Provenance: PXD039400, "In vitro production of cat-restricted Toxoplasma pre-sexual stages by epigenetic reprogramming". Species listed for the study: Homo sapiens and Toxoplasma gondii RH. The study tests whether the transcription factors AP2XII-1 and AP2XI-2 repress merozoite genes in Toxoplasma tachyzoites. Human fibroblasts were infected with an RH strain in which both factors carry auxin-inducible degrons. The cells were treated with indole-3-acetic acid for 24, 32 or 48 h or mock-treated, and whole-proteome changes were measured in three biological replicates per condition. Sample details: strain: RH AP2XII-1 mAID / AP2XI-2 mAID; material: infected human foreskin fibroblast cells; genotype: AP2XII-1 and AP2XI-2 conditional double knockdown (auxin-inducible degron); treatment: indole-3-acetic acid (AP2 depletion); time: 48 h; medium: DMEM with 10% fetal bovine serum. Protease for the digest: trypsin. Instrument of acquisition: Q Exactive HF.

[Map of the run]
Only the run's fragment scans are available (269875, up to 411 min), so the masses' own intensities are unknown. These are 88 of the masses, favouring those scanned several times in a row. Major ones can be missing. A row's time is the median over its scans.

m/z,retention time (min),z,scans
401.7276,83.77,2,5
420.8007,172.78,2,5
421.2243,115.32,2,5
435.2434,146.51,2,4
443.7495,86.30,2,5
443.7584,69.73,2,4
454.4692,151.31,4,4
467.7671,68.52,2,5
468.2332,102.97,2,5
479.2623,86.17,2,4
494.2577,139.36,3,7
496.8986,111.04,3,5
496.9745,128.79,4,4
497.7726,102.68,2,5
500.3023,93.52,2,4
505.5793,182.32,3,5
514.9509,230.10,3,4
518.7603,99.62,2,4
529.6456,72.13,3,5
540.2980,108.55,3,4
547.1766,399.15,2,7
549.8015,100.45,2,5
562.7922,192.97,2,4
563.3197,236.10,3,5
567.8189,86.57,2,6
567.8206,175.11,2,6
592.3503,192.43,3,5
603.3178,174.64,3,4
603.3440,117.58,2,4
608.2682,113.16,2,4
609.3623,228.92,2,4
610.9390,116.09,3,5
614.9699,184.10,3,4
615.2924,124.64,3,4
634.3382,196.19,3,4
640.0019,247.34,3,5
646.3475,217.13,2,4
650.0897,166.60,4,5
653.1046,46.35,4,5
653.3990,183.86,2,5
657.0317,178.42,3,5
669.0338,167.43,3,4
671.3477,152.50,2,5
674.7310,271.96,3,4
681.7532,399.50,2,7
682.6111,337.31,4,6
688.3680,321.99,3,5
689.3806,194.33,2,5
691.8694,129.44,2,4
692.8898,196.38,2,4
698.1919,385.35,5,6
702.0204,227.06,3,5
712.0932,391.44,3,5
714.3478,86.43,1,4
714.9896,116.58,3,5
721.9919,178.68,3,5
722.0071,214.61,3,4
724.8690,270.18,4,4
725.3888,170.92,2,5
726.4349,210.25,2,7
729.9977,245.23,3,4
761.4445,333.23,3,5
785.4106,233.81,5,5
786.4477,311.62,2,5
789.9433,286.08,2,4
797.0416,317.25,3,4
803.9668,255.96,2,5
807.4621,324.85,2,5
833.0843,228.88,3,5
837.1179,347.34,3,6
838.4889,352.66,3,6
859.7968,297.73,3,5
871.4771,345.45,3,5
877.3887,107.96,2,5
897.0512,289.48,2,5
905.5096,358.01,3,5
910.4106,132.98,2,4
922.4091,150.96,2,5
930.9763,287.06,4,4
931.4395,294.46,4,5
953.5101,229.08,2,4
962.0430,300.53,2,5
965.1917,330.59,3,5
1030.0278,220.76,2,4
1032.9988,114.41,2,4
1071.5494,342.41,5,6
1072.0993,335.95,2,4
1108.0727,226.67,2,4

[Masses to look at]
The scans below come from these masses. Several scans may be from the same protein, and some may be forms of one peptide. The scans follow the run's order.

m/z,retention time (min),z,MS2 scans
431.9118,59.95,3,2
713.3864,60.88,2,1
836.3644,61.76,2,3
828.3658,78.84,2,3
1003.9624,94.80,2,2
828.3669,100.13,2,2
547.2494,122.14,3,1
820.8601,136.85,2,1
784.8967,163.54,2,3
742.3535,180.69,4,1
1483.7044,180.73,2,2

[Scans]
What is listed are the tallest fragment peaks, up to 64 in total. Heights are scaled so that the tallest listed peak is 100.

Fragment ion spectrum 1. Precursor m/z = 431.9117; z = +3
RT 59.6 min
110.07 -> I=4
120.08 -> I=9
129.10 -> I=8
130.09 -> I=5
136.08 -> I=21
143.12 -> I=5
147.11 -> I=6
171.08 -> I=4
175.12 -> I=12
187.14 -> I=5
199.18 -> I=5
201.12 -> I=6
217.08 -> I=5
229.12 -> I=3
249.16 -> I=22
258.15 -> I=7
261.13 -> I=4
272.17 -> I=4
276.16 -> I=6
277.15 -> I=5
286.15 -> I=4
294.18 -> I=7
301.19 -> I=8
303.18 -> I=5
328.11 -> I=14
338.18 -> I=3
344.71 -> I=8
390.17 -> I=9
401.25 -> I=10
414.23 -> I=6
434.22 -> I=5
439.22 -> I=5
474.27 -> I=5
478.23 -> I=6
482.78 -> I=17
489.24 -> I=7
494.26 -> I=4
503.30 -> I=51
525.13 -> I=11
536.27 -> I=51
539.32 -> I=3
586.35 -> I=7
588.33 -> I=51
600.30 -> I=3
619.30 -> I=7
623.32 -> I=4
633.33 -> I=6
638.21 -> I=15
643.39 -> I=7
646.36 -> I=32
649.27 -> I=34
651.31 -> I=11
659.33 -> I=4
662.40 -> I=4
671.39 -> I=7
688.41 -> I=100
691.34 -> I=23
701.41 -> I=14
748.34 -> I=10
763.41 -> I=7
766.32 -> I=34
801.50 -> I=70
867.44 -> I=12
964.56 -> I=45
What each peak is:
175.12,y1 +R
303.18,y2 +Q
503.30,y4 +SI
688.41,y5 +K[Carbamidomethyl]
344.71,y5++
801.50,y6 +I
401.25,y6++
964.56,y7 +Y
482.78,y7++
539.32,y8++ +L
217.08,b2 +TD
286.15,y2-NH3
671.39,y5-NH3
474.27,y7-NH3++
588.33,y9-NH3++
201.12,internal SI
229.12,internal DL
249.16,internal LY-CO
277.15,internal LY
136.08,immonium Y
Peptide: TDLYIK[Carbamidomethyl]SIQR [good]
Source protein: Elongation factor 2, putative (BN1205_043820, B6KID3, Toxoplasma gondii)

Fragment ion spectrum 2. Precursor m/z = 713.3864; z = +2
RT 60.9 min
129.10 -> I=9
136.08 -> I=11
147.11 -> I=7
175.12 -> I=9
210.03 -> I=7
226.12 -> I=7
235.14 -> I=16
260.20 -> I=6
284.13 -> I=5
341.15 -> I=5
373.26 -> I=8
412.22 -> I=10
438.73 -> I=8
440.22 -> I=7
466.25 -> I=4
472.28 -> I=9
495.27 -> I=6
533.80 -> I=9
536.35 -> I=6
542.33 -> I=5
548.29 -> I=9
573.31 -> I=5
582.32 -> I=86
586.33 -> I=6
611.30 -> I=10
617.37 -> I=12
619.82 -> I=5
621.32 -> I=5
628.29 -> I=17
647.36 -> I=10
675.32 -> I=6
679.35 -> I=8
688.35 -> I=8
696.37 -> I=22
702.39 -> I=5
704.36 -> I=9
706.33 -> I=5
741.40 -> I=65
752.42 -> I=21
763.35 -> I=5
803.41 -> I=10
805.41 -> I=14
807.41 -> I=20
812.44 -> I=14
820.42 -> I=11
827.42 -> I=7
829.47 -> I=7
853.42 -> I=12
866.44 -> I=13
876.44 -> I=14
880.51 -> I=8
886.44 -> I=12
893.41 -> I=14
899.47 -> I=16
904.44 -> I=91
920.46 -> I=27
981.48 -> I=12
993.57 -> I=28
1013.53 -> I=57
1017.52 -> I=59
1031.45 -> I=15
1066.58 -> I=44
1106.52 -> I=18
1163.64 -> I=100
What each peak is:
147.11,y1 +K
260.20,y2 +I
536.35,y4 +LY
752.42,y6 +TD
880.51,y7 +K
1066.58,y9 +GE
533.80,y9++
1163.64,y10 +P
582.32,y10++
129.10,y1-H2O
573.31,y10-H2O++
235.14,a2
284.13,internal PGE
412.22,internal PGEK
628.29,internal PGEKTD
136.08,immonium Y
Peptide: YVPGEKTDLYIK [firm]
Source protein: Elongation factor 2, putative (BN1205_043820, B6KID3, Toxoplasma gondii)

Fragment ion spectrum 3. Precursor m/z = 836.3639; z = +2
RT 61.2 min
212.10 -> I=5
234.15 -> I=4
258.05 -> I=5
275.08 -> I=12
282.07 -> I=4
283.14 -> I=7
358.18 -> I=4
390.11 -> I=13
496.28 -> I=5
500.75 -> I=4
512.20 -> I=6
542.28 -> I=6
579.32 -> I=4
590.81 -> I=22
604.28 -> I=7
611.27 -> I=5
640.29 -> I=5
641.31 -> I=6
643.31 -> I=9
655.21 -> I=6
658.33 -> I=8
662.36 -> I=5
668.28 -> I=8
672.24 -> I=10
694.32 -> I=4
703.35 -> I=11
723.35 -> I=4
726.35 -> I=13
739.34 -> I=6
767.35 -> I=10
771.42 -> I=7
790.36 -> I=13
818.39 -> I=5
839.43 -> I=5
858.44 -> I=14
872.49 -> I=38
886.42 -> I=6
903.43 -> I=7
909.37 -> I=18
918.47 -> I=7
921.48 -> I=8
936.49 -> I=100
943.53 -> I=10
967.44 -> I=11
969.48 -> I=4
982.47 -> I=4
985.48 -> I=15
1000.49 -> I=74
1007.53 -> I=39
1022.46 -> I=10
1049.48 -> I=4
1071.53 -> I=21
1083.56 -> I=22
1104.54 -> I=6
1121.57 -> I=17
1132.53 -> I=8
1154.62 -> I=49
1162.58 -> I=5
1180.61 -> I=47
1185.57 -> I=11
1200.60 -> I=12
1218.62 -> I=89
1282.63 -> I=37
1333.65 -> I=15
What each peak is:
234.15,y2 +SK
496.28,y4 +YV
643.31,y5 +M[Oxidation]
903.43,y7 +LM[Oxidation]
1000.49,y8 +P
500.75,y8++
1071.53,y9 +A
1185.57,y10 +N
1282.63,y11 +P
275.08,b2 +NC[Carbamidomethyl]
390.11,b3 +D
672.24,b6 +PNA
579.32,y5-CH4SO
726.35,y6-CH4SO
886.42,y7-NH3
936.49,y8-CH4SO
982.47,y8-H2O
1007.53,y9-CH4SO
1121.57,y10-CH4SO
1218.62,y11-CH4SO
1333.65,y12-CH4SO
258.05,b2-NH3
655.21,b6-NH3
283.14,internal PNA
358.18,internal PLM[Oxidation]
668.28,internal PLM[Oxidation]M[Oxidation]Y
767.35,internal PLM[Oxidation]M[Oxidation]YV
Peptide: NC[Carbamidomethyl]DPNAPLM[Oxidation]M[Oxidation]YVSK [firm]
Source protein: Elongation factor 2, putative (BN1205_043820, B6KID3, Toxoplasma gondii)
Probable co-eluting peptide: GNVAPPSDDVTTATPPQSIGNSAGPR [z=3] - y7 658.33, y9 858.44, y11 1083.56, y12 1180.61

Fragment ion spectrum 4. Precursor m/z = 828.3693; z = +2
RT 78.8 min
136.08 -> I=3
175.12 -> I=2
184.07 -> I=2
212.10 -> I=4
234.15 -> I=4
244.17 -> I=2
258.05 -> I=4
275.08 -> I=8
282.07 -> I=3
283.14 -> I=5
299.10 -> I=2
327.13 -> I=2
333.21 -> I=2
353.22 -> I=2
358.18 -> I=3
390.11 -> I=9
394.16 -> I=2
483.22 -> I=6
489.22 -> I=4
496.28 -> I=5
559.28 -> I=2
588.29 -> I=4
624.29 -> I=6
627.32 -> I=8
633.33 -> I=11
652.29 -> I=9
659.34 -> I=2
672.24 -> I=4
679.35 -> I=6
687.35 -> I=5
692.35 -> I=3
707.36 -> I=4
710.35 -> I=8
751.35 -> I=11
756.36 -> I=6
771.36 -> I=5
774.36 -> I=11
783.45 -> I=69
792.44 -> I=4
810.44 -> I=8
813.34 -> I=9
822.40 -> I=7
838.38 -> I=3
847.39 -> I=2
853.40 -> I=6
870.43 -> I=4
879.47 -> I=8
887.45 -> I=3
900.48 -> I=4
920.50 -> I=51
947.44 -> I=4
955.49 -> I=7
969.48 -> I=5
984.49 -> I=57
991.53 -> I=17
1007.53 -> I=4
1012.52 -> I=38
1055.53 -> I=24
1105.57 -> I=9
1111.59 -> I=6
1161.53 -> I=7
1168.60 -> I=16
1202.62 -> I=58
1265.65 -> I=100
Relative to scan 3, the neutral mass is about 15.99 Da lighter. Shared peaks include that scan's b2, b3, b6, y2 and y4. Moved by the same mass: that scan's y5 to 627.32, y8 to 984.49, y9 to 1055.53.
What each peak is:
234.15,y2 +SK
333.21,y3 +V
496.28,y4 +Y
627.32,y5 +M
774.36,y6 +M[Oxidation]
984.49,y8 +PL
1055.53,y9 +A
275.08,b2 +NC[Carbamidomethyl]
390.11,b3 +D
672.24,b6 +PNA
920.50,y8-CH4SO
991.53,y9-CH4SO
1105.57,y10-CH4SO
1202.62,y11-CH4SO
258.05,b2-NH3
283.14,internal PNA
327.13,internal DPN
358.18,internal PLM[Oxidation]
489.22,internal PLM[Oxidation]M
652.29,internal PLM[Oxidation]MY
136.08,immonium Y
Peptide: NC[Carbamidomethyl]DPNAPLM[Oxidation]MYVSK [good]
Source protein: Elongation factor 2, putative (BN1205_043820, B6KID3, Toxoplasma gondii)

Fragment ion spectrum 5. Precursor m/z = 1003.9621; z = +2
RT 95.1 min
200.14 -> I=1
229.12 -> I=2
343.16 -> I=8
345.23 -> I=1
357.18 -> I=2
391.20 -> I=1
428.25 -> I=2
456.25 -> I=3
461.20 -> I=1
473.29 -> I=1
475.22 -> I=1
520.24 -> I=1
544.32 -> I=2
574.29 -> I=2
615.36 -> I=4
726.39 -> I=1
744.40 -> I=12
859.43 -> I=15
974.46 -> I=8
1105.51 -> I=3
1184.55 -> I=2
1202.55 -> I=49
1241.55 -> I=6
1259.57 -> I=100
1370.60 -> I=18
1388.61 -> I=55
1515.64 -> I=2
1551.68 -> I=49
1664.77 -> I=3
What each peak is:
345.23,y3 +GIR
473.29,y4 +Q
544.32,y5 +A
615.36,y6 +A
744.40,y7 +E
859.43,y8 +D
974.46,y9 +D
1105.51,y10 +M
1202.55,y11 +P
1259.57,y12 +G
1388.61,y13 +E
1551.68,y14 +Y
1664.77,y15 +L
229.12,b2 +VE
343.16,b3 +N
456.25,b4 +L
726.39,y7-H2O
1184.55,y11-H2O
1241.55,y12-H2O
1370.60,y13-H2O
428.25,a4
357.18,internal ENL
391.20,internal NLY
520.24,internal ENLY
Peptide: VENLYEGPMDDEAAQGIR [firm]
Source protein: Elongation factor 2, putative (BN1205_043820, B6KID3, Toxoplasma gondii)

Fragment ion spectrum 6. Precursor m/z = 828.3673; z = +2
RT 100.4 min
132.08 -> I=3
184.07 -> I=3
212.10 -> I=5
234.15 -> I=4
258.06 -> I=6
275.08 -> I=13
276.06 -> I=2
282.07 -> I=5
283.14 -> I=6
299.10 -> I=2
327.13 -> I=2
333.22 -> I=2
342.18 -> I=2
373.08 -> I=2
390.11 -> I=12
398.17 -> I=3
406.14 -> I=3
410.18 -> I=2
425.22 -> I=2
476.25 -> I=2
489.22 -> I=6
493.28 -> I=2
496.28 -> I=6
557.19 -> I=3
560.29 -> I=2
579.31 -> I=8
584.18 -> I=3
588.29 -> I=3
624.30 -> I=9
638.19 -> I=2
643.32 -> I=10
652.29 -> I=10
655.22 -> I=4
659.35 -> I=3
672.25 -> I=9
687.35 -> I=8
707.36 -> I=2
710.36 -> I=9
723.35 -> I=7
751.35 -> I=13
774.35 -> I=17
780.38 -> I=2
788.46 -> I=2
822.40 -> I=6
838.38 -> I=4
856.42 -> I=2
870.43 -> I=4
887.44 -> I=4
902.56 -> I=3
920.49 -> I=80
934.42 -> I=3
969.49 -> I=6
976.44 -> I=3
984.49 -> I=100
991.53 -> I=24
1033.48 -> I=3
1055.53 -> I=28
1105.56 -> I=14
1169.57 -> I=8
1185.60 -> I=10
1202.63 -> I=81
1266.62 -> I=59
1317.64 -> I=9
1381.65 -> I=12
The same precursor as scan 4, but 22 min later. A modification may sit on another residue here, which would move the fragments between the two sites. The peaks in common include scan 4's b3, b6, y2, y3, y4, y6, y8 and y9.
What each peak is:
234.15,y2 +SK
333.22,y3 +V
496.28,y4 +Y
643.32,y5 +M[Oxidation]
774.35,y6 +M
887.44,y7 +L
984.49,y8 +P
1055.53,y9 +A
1169.57,y10 +N
1266.62,y11 +P
1381.65,y12 +D
275.08,b2 +NC[Carbamidomethyl]
390.11,b3 +D
672.25,b6 +PNA
579.31,y5-CH4SO
710.36,y6-CH4SO
870.43,y7-NH3
920.49,y8-CH4SO
991.53,y9-CH4SO
1202.63,y11-CH4SO
258.06,b2-NH3
373.08,b3-NH3
584.18,b5-NH3
655.22,b6-NH3
212.10,internal PN
283.14,internal PNA
327.13,internal DPN
342.18,internal PLM
398.17,internal DPNA
410.18,internal M[Oxidation]YV
489.22,internal PLMM[Oxidation]
493.28,internal PNAPL
652.29,internal PLMM[Oxidation]Y
751.35,internal PLMM[Oxidation]YV
Peptide: NC[Carbamidomethyl]DPNAPLMM[Oxidation]YVSK [firm]
Source protein: Elongation factor 2, putative (BN1205_043820, B6KID3, Toxoplasma gondii)

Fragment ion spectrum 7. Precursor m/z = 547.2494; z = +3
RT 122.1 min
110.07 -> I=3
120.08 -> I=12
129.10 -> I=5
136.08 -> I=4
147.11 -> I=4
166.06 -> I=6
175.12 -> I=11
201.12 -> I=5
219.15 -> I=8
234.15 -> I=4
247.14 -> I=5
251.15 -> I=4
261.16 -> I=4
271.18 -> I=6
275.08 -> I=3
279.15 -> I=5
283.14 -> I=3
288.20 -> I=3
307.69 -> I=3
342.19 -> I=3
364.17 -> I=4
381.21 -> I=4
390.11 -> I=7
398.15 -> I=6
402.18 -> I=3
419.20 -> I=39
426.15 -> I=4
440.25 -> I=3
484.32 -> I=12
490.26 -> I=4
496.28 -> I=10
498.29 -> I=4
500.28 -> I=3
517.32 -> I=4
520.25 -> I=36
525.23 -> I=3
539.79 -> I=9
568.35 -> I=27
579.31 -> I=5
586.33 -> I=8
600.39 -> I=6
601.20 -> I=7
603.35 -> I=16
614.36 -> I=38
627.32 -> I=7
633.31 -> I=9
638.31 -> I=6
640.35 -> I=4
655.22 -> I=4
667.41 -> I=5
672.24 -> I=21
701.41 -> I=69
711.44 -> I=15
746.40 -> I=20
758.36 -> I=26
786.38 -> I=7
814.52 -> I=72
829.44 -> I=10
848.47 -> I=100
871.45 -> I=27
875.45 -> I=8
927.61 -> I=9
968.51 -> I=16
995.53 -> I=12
Compared with scan 6, the neutral mass is about 15.99 Da lighter. Shared peaks include that scan's b2, b3, b6, y2 and y4. Moved by the same mass: scan 6's y5 to 627.32, y6 to 758.36, y7 to 871.45, y8 to 968.51.
What each peak is:
147.11,y1 +K
234.15,y2 +S
496.28,y4 +YV
627.32,y5 +M
758.36,y6 +M
871.45,y7 +L
968.51,y8 +P
275.08,b2 +NC[Carbamidomethyl]
390.11,b3 +D
601.20,b5 +PN
672.24,b6 +A
129.10,y1-H2O
655.22,b6-NH3
136.08,immonium Y
Peptide: NC[Carbamidomethyl]DPNAPLMMYVSK [firm]
Source protein: Elongation factor 2, putative (BN1205_043820, B6KID3, Toxoplasma gondii)

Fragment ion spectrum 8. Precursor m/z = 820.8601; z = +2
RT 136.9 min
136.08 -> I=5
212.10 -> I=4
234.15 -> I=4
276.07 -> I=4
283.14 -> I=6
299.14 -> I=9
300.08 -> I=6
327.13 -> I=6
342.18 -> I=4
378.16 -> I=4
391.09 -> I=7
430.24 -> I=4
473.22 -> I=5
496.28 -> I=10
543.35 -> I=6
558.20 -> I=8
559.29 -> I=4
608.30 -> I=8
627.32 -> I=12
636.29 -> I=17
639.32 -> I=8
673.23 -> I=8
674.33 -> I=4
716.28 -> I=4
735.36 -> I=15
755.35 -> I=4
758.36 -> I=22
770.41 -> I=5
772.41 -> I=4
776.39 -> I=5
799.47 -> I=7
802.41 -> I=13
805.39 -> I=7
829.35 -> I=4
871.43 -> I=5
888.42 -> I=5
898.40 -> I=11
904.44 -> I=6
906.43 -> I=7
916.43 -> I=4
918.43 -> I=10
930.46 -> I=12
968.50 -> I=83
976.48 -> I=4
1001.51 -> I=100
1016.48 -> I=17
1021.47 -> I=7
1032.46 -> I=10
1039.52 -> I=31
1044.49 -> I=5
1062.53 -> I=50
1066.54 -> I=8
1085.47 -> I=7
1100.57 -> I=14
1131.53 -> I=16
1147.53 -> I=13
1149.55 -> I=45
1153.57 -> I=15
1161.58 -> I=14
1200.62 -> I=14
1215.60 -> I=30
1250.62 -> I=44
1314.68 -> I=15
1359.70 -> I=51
Compared with scan 7, this peptide measures about 0.98 Da heavier. Recurring here: that scan's y2, y4, y5, y6, y7 and y8. Shifted by that mass: scan 7's b2 to 276.07, b3 to 391.09, b6 to 673.23.
What each peak is:
234.15,y2 +SK
496.28,y4 +YV
627.32,y5 +M
758.36,y6 +M
871.43,y7 +L
968.50,y8 +P
1039.52,y9 +A
1153.57,y10 +N
1250.62,y11 +P
276.07,b2 +N[Deamidated]C[Carbamidomethyl]
391.09,b3 +D
673.23,b6 +PNA
674.33,y12-H2O++
283.14,internal PNA
327.13,internal DPN
342.18,internal PLM
473.22,internal PLMM
636.29,internal PLMMY
735.36,internal PLMMYV
136.08,immonium Y
Peptide: N[Deamidated]C[Carbamidomethyl]DPNAPLMMYVSK [firm]
Source protein: Elongation factor 2, putative (BN1205_043820, B6KID3, Toxoplasma gondii)

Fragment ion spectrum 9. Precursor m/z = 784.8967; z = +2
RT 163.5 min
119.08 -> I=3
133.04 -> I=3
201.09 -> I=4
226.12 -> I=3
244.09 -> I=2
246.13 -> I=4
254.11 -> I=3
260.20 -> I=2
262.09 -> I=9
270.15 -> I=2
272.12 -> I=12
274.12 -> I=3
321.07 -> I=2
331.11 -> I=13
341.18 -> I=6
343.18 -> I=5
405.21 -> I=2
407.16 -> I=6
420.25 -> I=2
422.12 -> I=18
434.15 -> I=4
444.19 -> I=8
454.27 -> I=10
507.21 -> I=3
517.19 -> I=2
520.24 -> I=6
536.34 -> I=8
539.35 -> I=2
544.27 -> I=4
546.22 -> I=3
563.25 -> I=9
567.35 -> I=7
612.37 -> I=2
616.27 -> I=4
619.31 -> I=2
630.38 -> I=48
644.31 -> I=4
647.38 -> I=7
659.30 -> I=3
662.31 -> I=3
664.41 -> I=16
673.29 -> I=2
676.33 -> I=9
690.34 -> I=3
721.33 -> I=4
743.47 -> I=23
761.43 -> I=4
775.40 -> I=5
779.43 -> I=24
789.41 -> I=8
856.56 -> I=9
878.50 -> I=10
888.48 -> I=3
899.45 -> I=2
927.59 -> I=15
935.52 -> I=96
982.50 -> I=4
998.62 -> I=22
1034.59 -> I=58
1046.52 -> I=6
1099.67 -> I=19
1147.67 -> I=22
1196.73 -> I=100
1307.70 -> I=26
What each peak is:
260.20,y2 +LK
536.34,y4 +YL
664.41,y5 +Q
779.43,y6 +D
878.50,y7 +V
935.52,y8 +G
1034.59,y9 +V
1147.67,y10 +L
1307.70,y11 +C[Carbamidomethyl]
262.09,b2 +TC[Carbamidomethyl]
422.12,b3 +C[Carbamidomethyl]
647.38,y5-NH3
761.43,y6-H2O
517.19,b4-H2O
673.29,b6-H2O
244.09,internal DQ
246.13,internal C[Carbamidomethyl]L-CO
272.12,internal GVD
274.12,internal C[Carbamidomethyl]L
321.07,internal C[Carbamidomethyl]C[Carbamidomethyl]
405.21,internal QYL
407.16,internal DQY
434.15,internal C[Carbamidomethyl]C[Carbamidomethyl]L
520.24,internal DQYL
133.04,immonium C(cam)
Peptide: TC[Carbamidomethyl]C[Carbamidomethyl]LVGVDQYLLK [firm]
Source protein: Elongation factor 2, putative (BN1205_043820, B6KID3, Toxoplasma gondii)

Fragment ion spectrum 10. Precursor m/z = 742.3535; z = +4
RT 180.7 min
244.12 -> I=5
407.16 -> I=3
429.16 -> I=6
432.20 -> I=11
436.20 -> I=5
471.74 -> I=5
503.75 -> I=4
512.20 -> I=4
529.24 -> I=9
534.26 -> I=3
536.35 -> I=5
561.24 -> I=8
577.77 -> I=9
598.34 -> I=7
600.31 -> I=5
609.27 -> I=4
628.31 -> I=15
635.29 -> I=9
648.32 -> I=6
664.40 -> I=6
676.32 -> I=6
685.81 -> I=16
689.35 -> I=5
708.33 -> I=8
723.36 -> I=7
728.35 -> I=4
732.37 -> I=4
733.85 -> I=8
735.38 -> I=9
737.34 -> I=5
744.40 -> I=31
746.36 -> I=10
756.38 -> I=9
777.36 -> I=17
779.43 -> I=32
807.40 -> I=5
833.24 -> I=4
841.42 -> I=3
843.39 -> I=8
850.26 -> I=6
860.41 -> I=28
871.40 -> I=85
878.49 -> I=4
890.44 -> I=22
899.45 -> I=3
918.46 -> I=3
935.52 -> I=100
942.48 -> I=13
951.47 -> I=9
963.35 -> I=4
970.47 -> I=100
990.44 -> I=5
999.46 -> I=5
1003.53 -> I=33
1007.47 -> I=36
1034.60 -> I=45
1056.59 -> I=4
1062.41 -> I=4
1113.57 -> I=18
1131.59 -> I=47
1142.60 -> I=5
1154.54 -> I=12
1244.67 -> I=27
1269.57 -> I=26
Compared with scan 9, this peptide measures about 1397.61 Da heavier. The peaks in common include scan 9's y4, y5, y6, y7, y8 and y9.
What each peak is:
536.35,y4
664.40,y5 +Q
779.43,y6 +D
878.49,y7 +V
935.52,y8 +G
1034.60,y9 +V
529.24,b4
628.31,b5 +V
756.38,b6 +Q
871.40,b7 +D
436.20,b7++
970.47,b8 +V
534.26,b9++ +P
990.44,y17-NH3++
942.48,a8
407.16,internal DQY
429.16,internal PC[Carbamidomethyl]GN
Peptide: YVEHVQDVPC[Carbamidomethyl]GNTC[Carbamidomethyl]C[Carbamidomethyl]LVGVDQYLLK [firm]
Source protein: Elongation factor 2, putative (BN1205_043820, B6KID3, Toxoplasma gondii)

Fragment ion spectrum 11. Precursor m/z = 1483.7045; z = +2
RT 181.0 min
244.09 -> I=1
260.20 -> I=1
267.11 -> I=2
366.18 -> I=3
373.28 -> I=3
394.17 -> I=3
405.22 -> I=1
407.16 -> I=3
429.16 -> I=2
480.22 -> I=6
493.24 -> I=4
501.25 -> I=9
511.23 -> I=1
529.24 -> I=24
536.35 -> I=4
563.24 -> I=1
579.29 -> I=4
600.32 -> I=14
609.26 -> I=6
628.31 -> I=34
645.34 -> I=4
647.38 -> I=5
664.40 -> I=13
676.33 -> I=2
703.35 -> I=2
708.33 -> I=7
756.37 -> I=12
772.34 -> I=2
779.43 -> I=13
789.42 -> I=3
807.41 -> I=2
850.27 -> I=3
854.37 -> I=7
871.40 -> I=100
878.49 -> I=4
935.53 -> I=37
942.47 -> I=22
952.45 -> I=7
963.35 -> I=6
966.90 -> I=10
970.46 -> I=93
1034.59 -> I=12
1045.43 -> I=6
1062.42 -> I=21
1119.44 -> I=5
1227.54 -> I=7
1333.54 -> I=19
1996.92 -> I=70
The same neutral mass as scan 10, in a different charge state and at about the same time. The peaks in common include that scan's b7, b8, y4, y5, y6, y7, y8 and y9.
What each peak is:
260.20,y2 +LK
373.28,y3 +L
536.35,y4 +Y
664.40,y5 +Q
779.43,y6 +D
878.49,y7 +V
935.53,y8 +G
1034.59,y9 +V
1996.92,y17
529.24,b4
628.31,b5 +V
756.37,b6 +Q
871.40,b7 +D
970.46,b8 +V
1227.54,b10 +PC[Carbamidomethyl]
966.90,b16++
647.38,y5-NH3
511.23,b4-H2O
854.37,b7-NH3
952.45,b8-H2O
501.25,a4
600.32,a5
942.47,a8
244.09,internal QD
267.11,internal EH
366.18,internal VEH
405.22,internal QYL
407.16,internal DQY
429.16,internal PC[Carbamidomethyl]GN
480.22,internal HVQD
Peptide: YVEHVQDVPC[Carbamidomethyl]GNTC[Carbamidomethyl]C[Carbamidomethyl]LVGVDQYLLK [firm]
Source protein: Elongation factor 2, putative (BN1205_043820, B6KID3, Toxoplasma gondii)

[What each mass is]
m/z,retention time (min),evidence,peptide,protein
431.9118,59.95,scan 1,TDLYIK[Carbamidomethyl]SIQR,"Elongation factor 2, putative (B6KID3)"
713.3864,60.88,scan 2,YVPGEKTDLYIK,"Elongation factor 2, putative (B6KID3)"
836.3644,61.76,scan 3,NC[Carbamidomethyl]DPNAPLM[Oxidation]M[Oxidation]YVSK,"Elongation factor 2, putative (B6KID3)"
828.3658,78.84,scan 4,NC[Carbamidomethyl]DPNAPLM[Oxidation]MYVSK,"Elongation factor 2, putative (B6KID3)"
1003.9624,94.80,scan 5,VENLYEGPMDDEAAQGIR,"Elongation factor 2, putative (B6KID3)"
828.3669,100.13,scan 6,NC[Carbamidomethyl]DPNAPLMM[Oxidation]YVSK,"Elongation factor 2, putative (B6KID3)"
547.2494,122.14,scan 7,NC[Carbamidomethyl]DPNAPLMMYVSK,"Elongation factor 2, putative (B6KID3)"
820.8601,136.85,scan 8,N[Deamidated]C[Carbamidomethyl]DPNAPLMMYVSK,"Elongation factor 2, putative (B6KID3)"
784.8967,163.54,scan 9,TC[Carbamidomethyl]C[Carbamidomethyl]LVGVDQYLLK,"Elongation factor 2, putative (B6KID3)"
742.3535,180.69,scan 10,YVEHVQDVPC[Carbamidomethyl]GNTC[Carbamidomethyl]C[Carbamidomethyl]LVGVDQYLLK,"Elongation factor 2, putative (B6KID3)"
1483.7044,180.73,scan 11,YVEHVQDVPC[Carbamidomethyl]GNTC[Carbamidomethyl]C[Carbamidomethyl]LVGVDQYLLK,"Elongation factor 2, putative (B6KID3)"

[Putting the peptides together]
- Scans 1, 2, 3, 4, 5, 6, 7, 8, 9, 10 and 11: 6 peptides of Elongation factor 2, putative (BN1205_043820, B6KID3, Toxoplasma gondii). These scans cover residues 343-374, 408-423 and 431-455 of its 832 residues.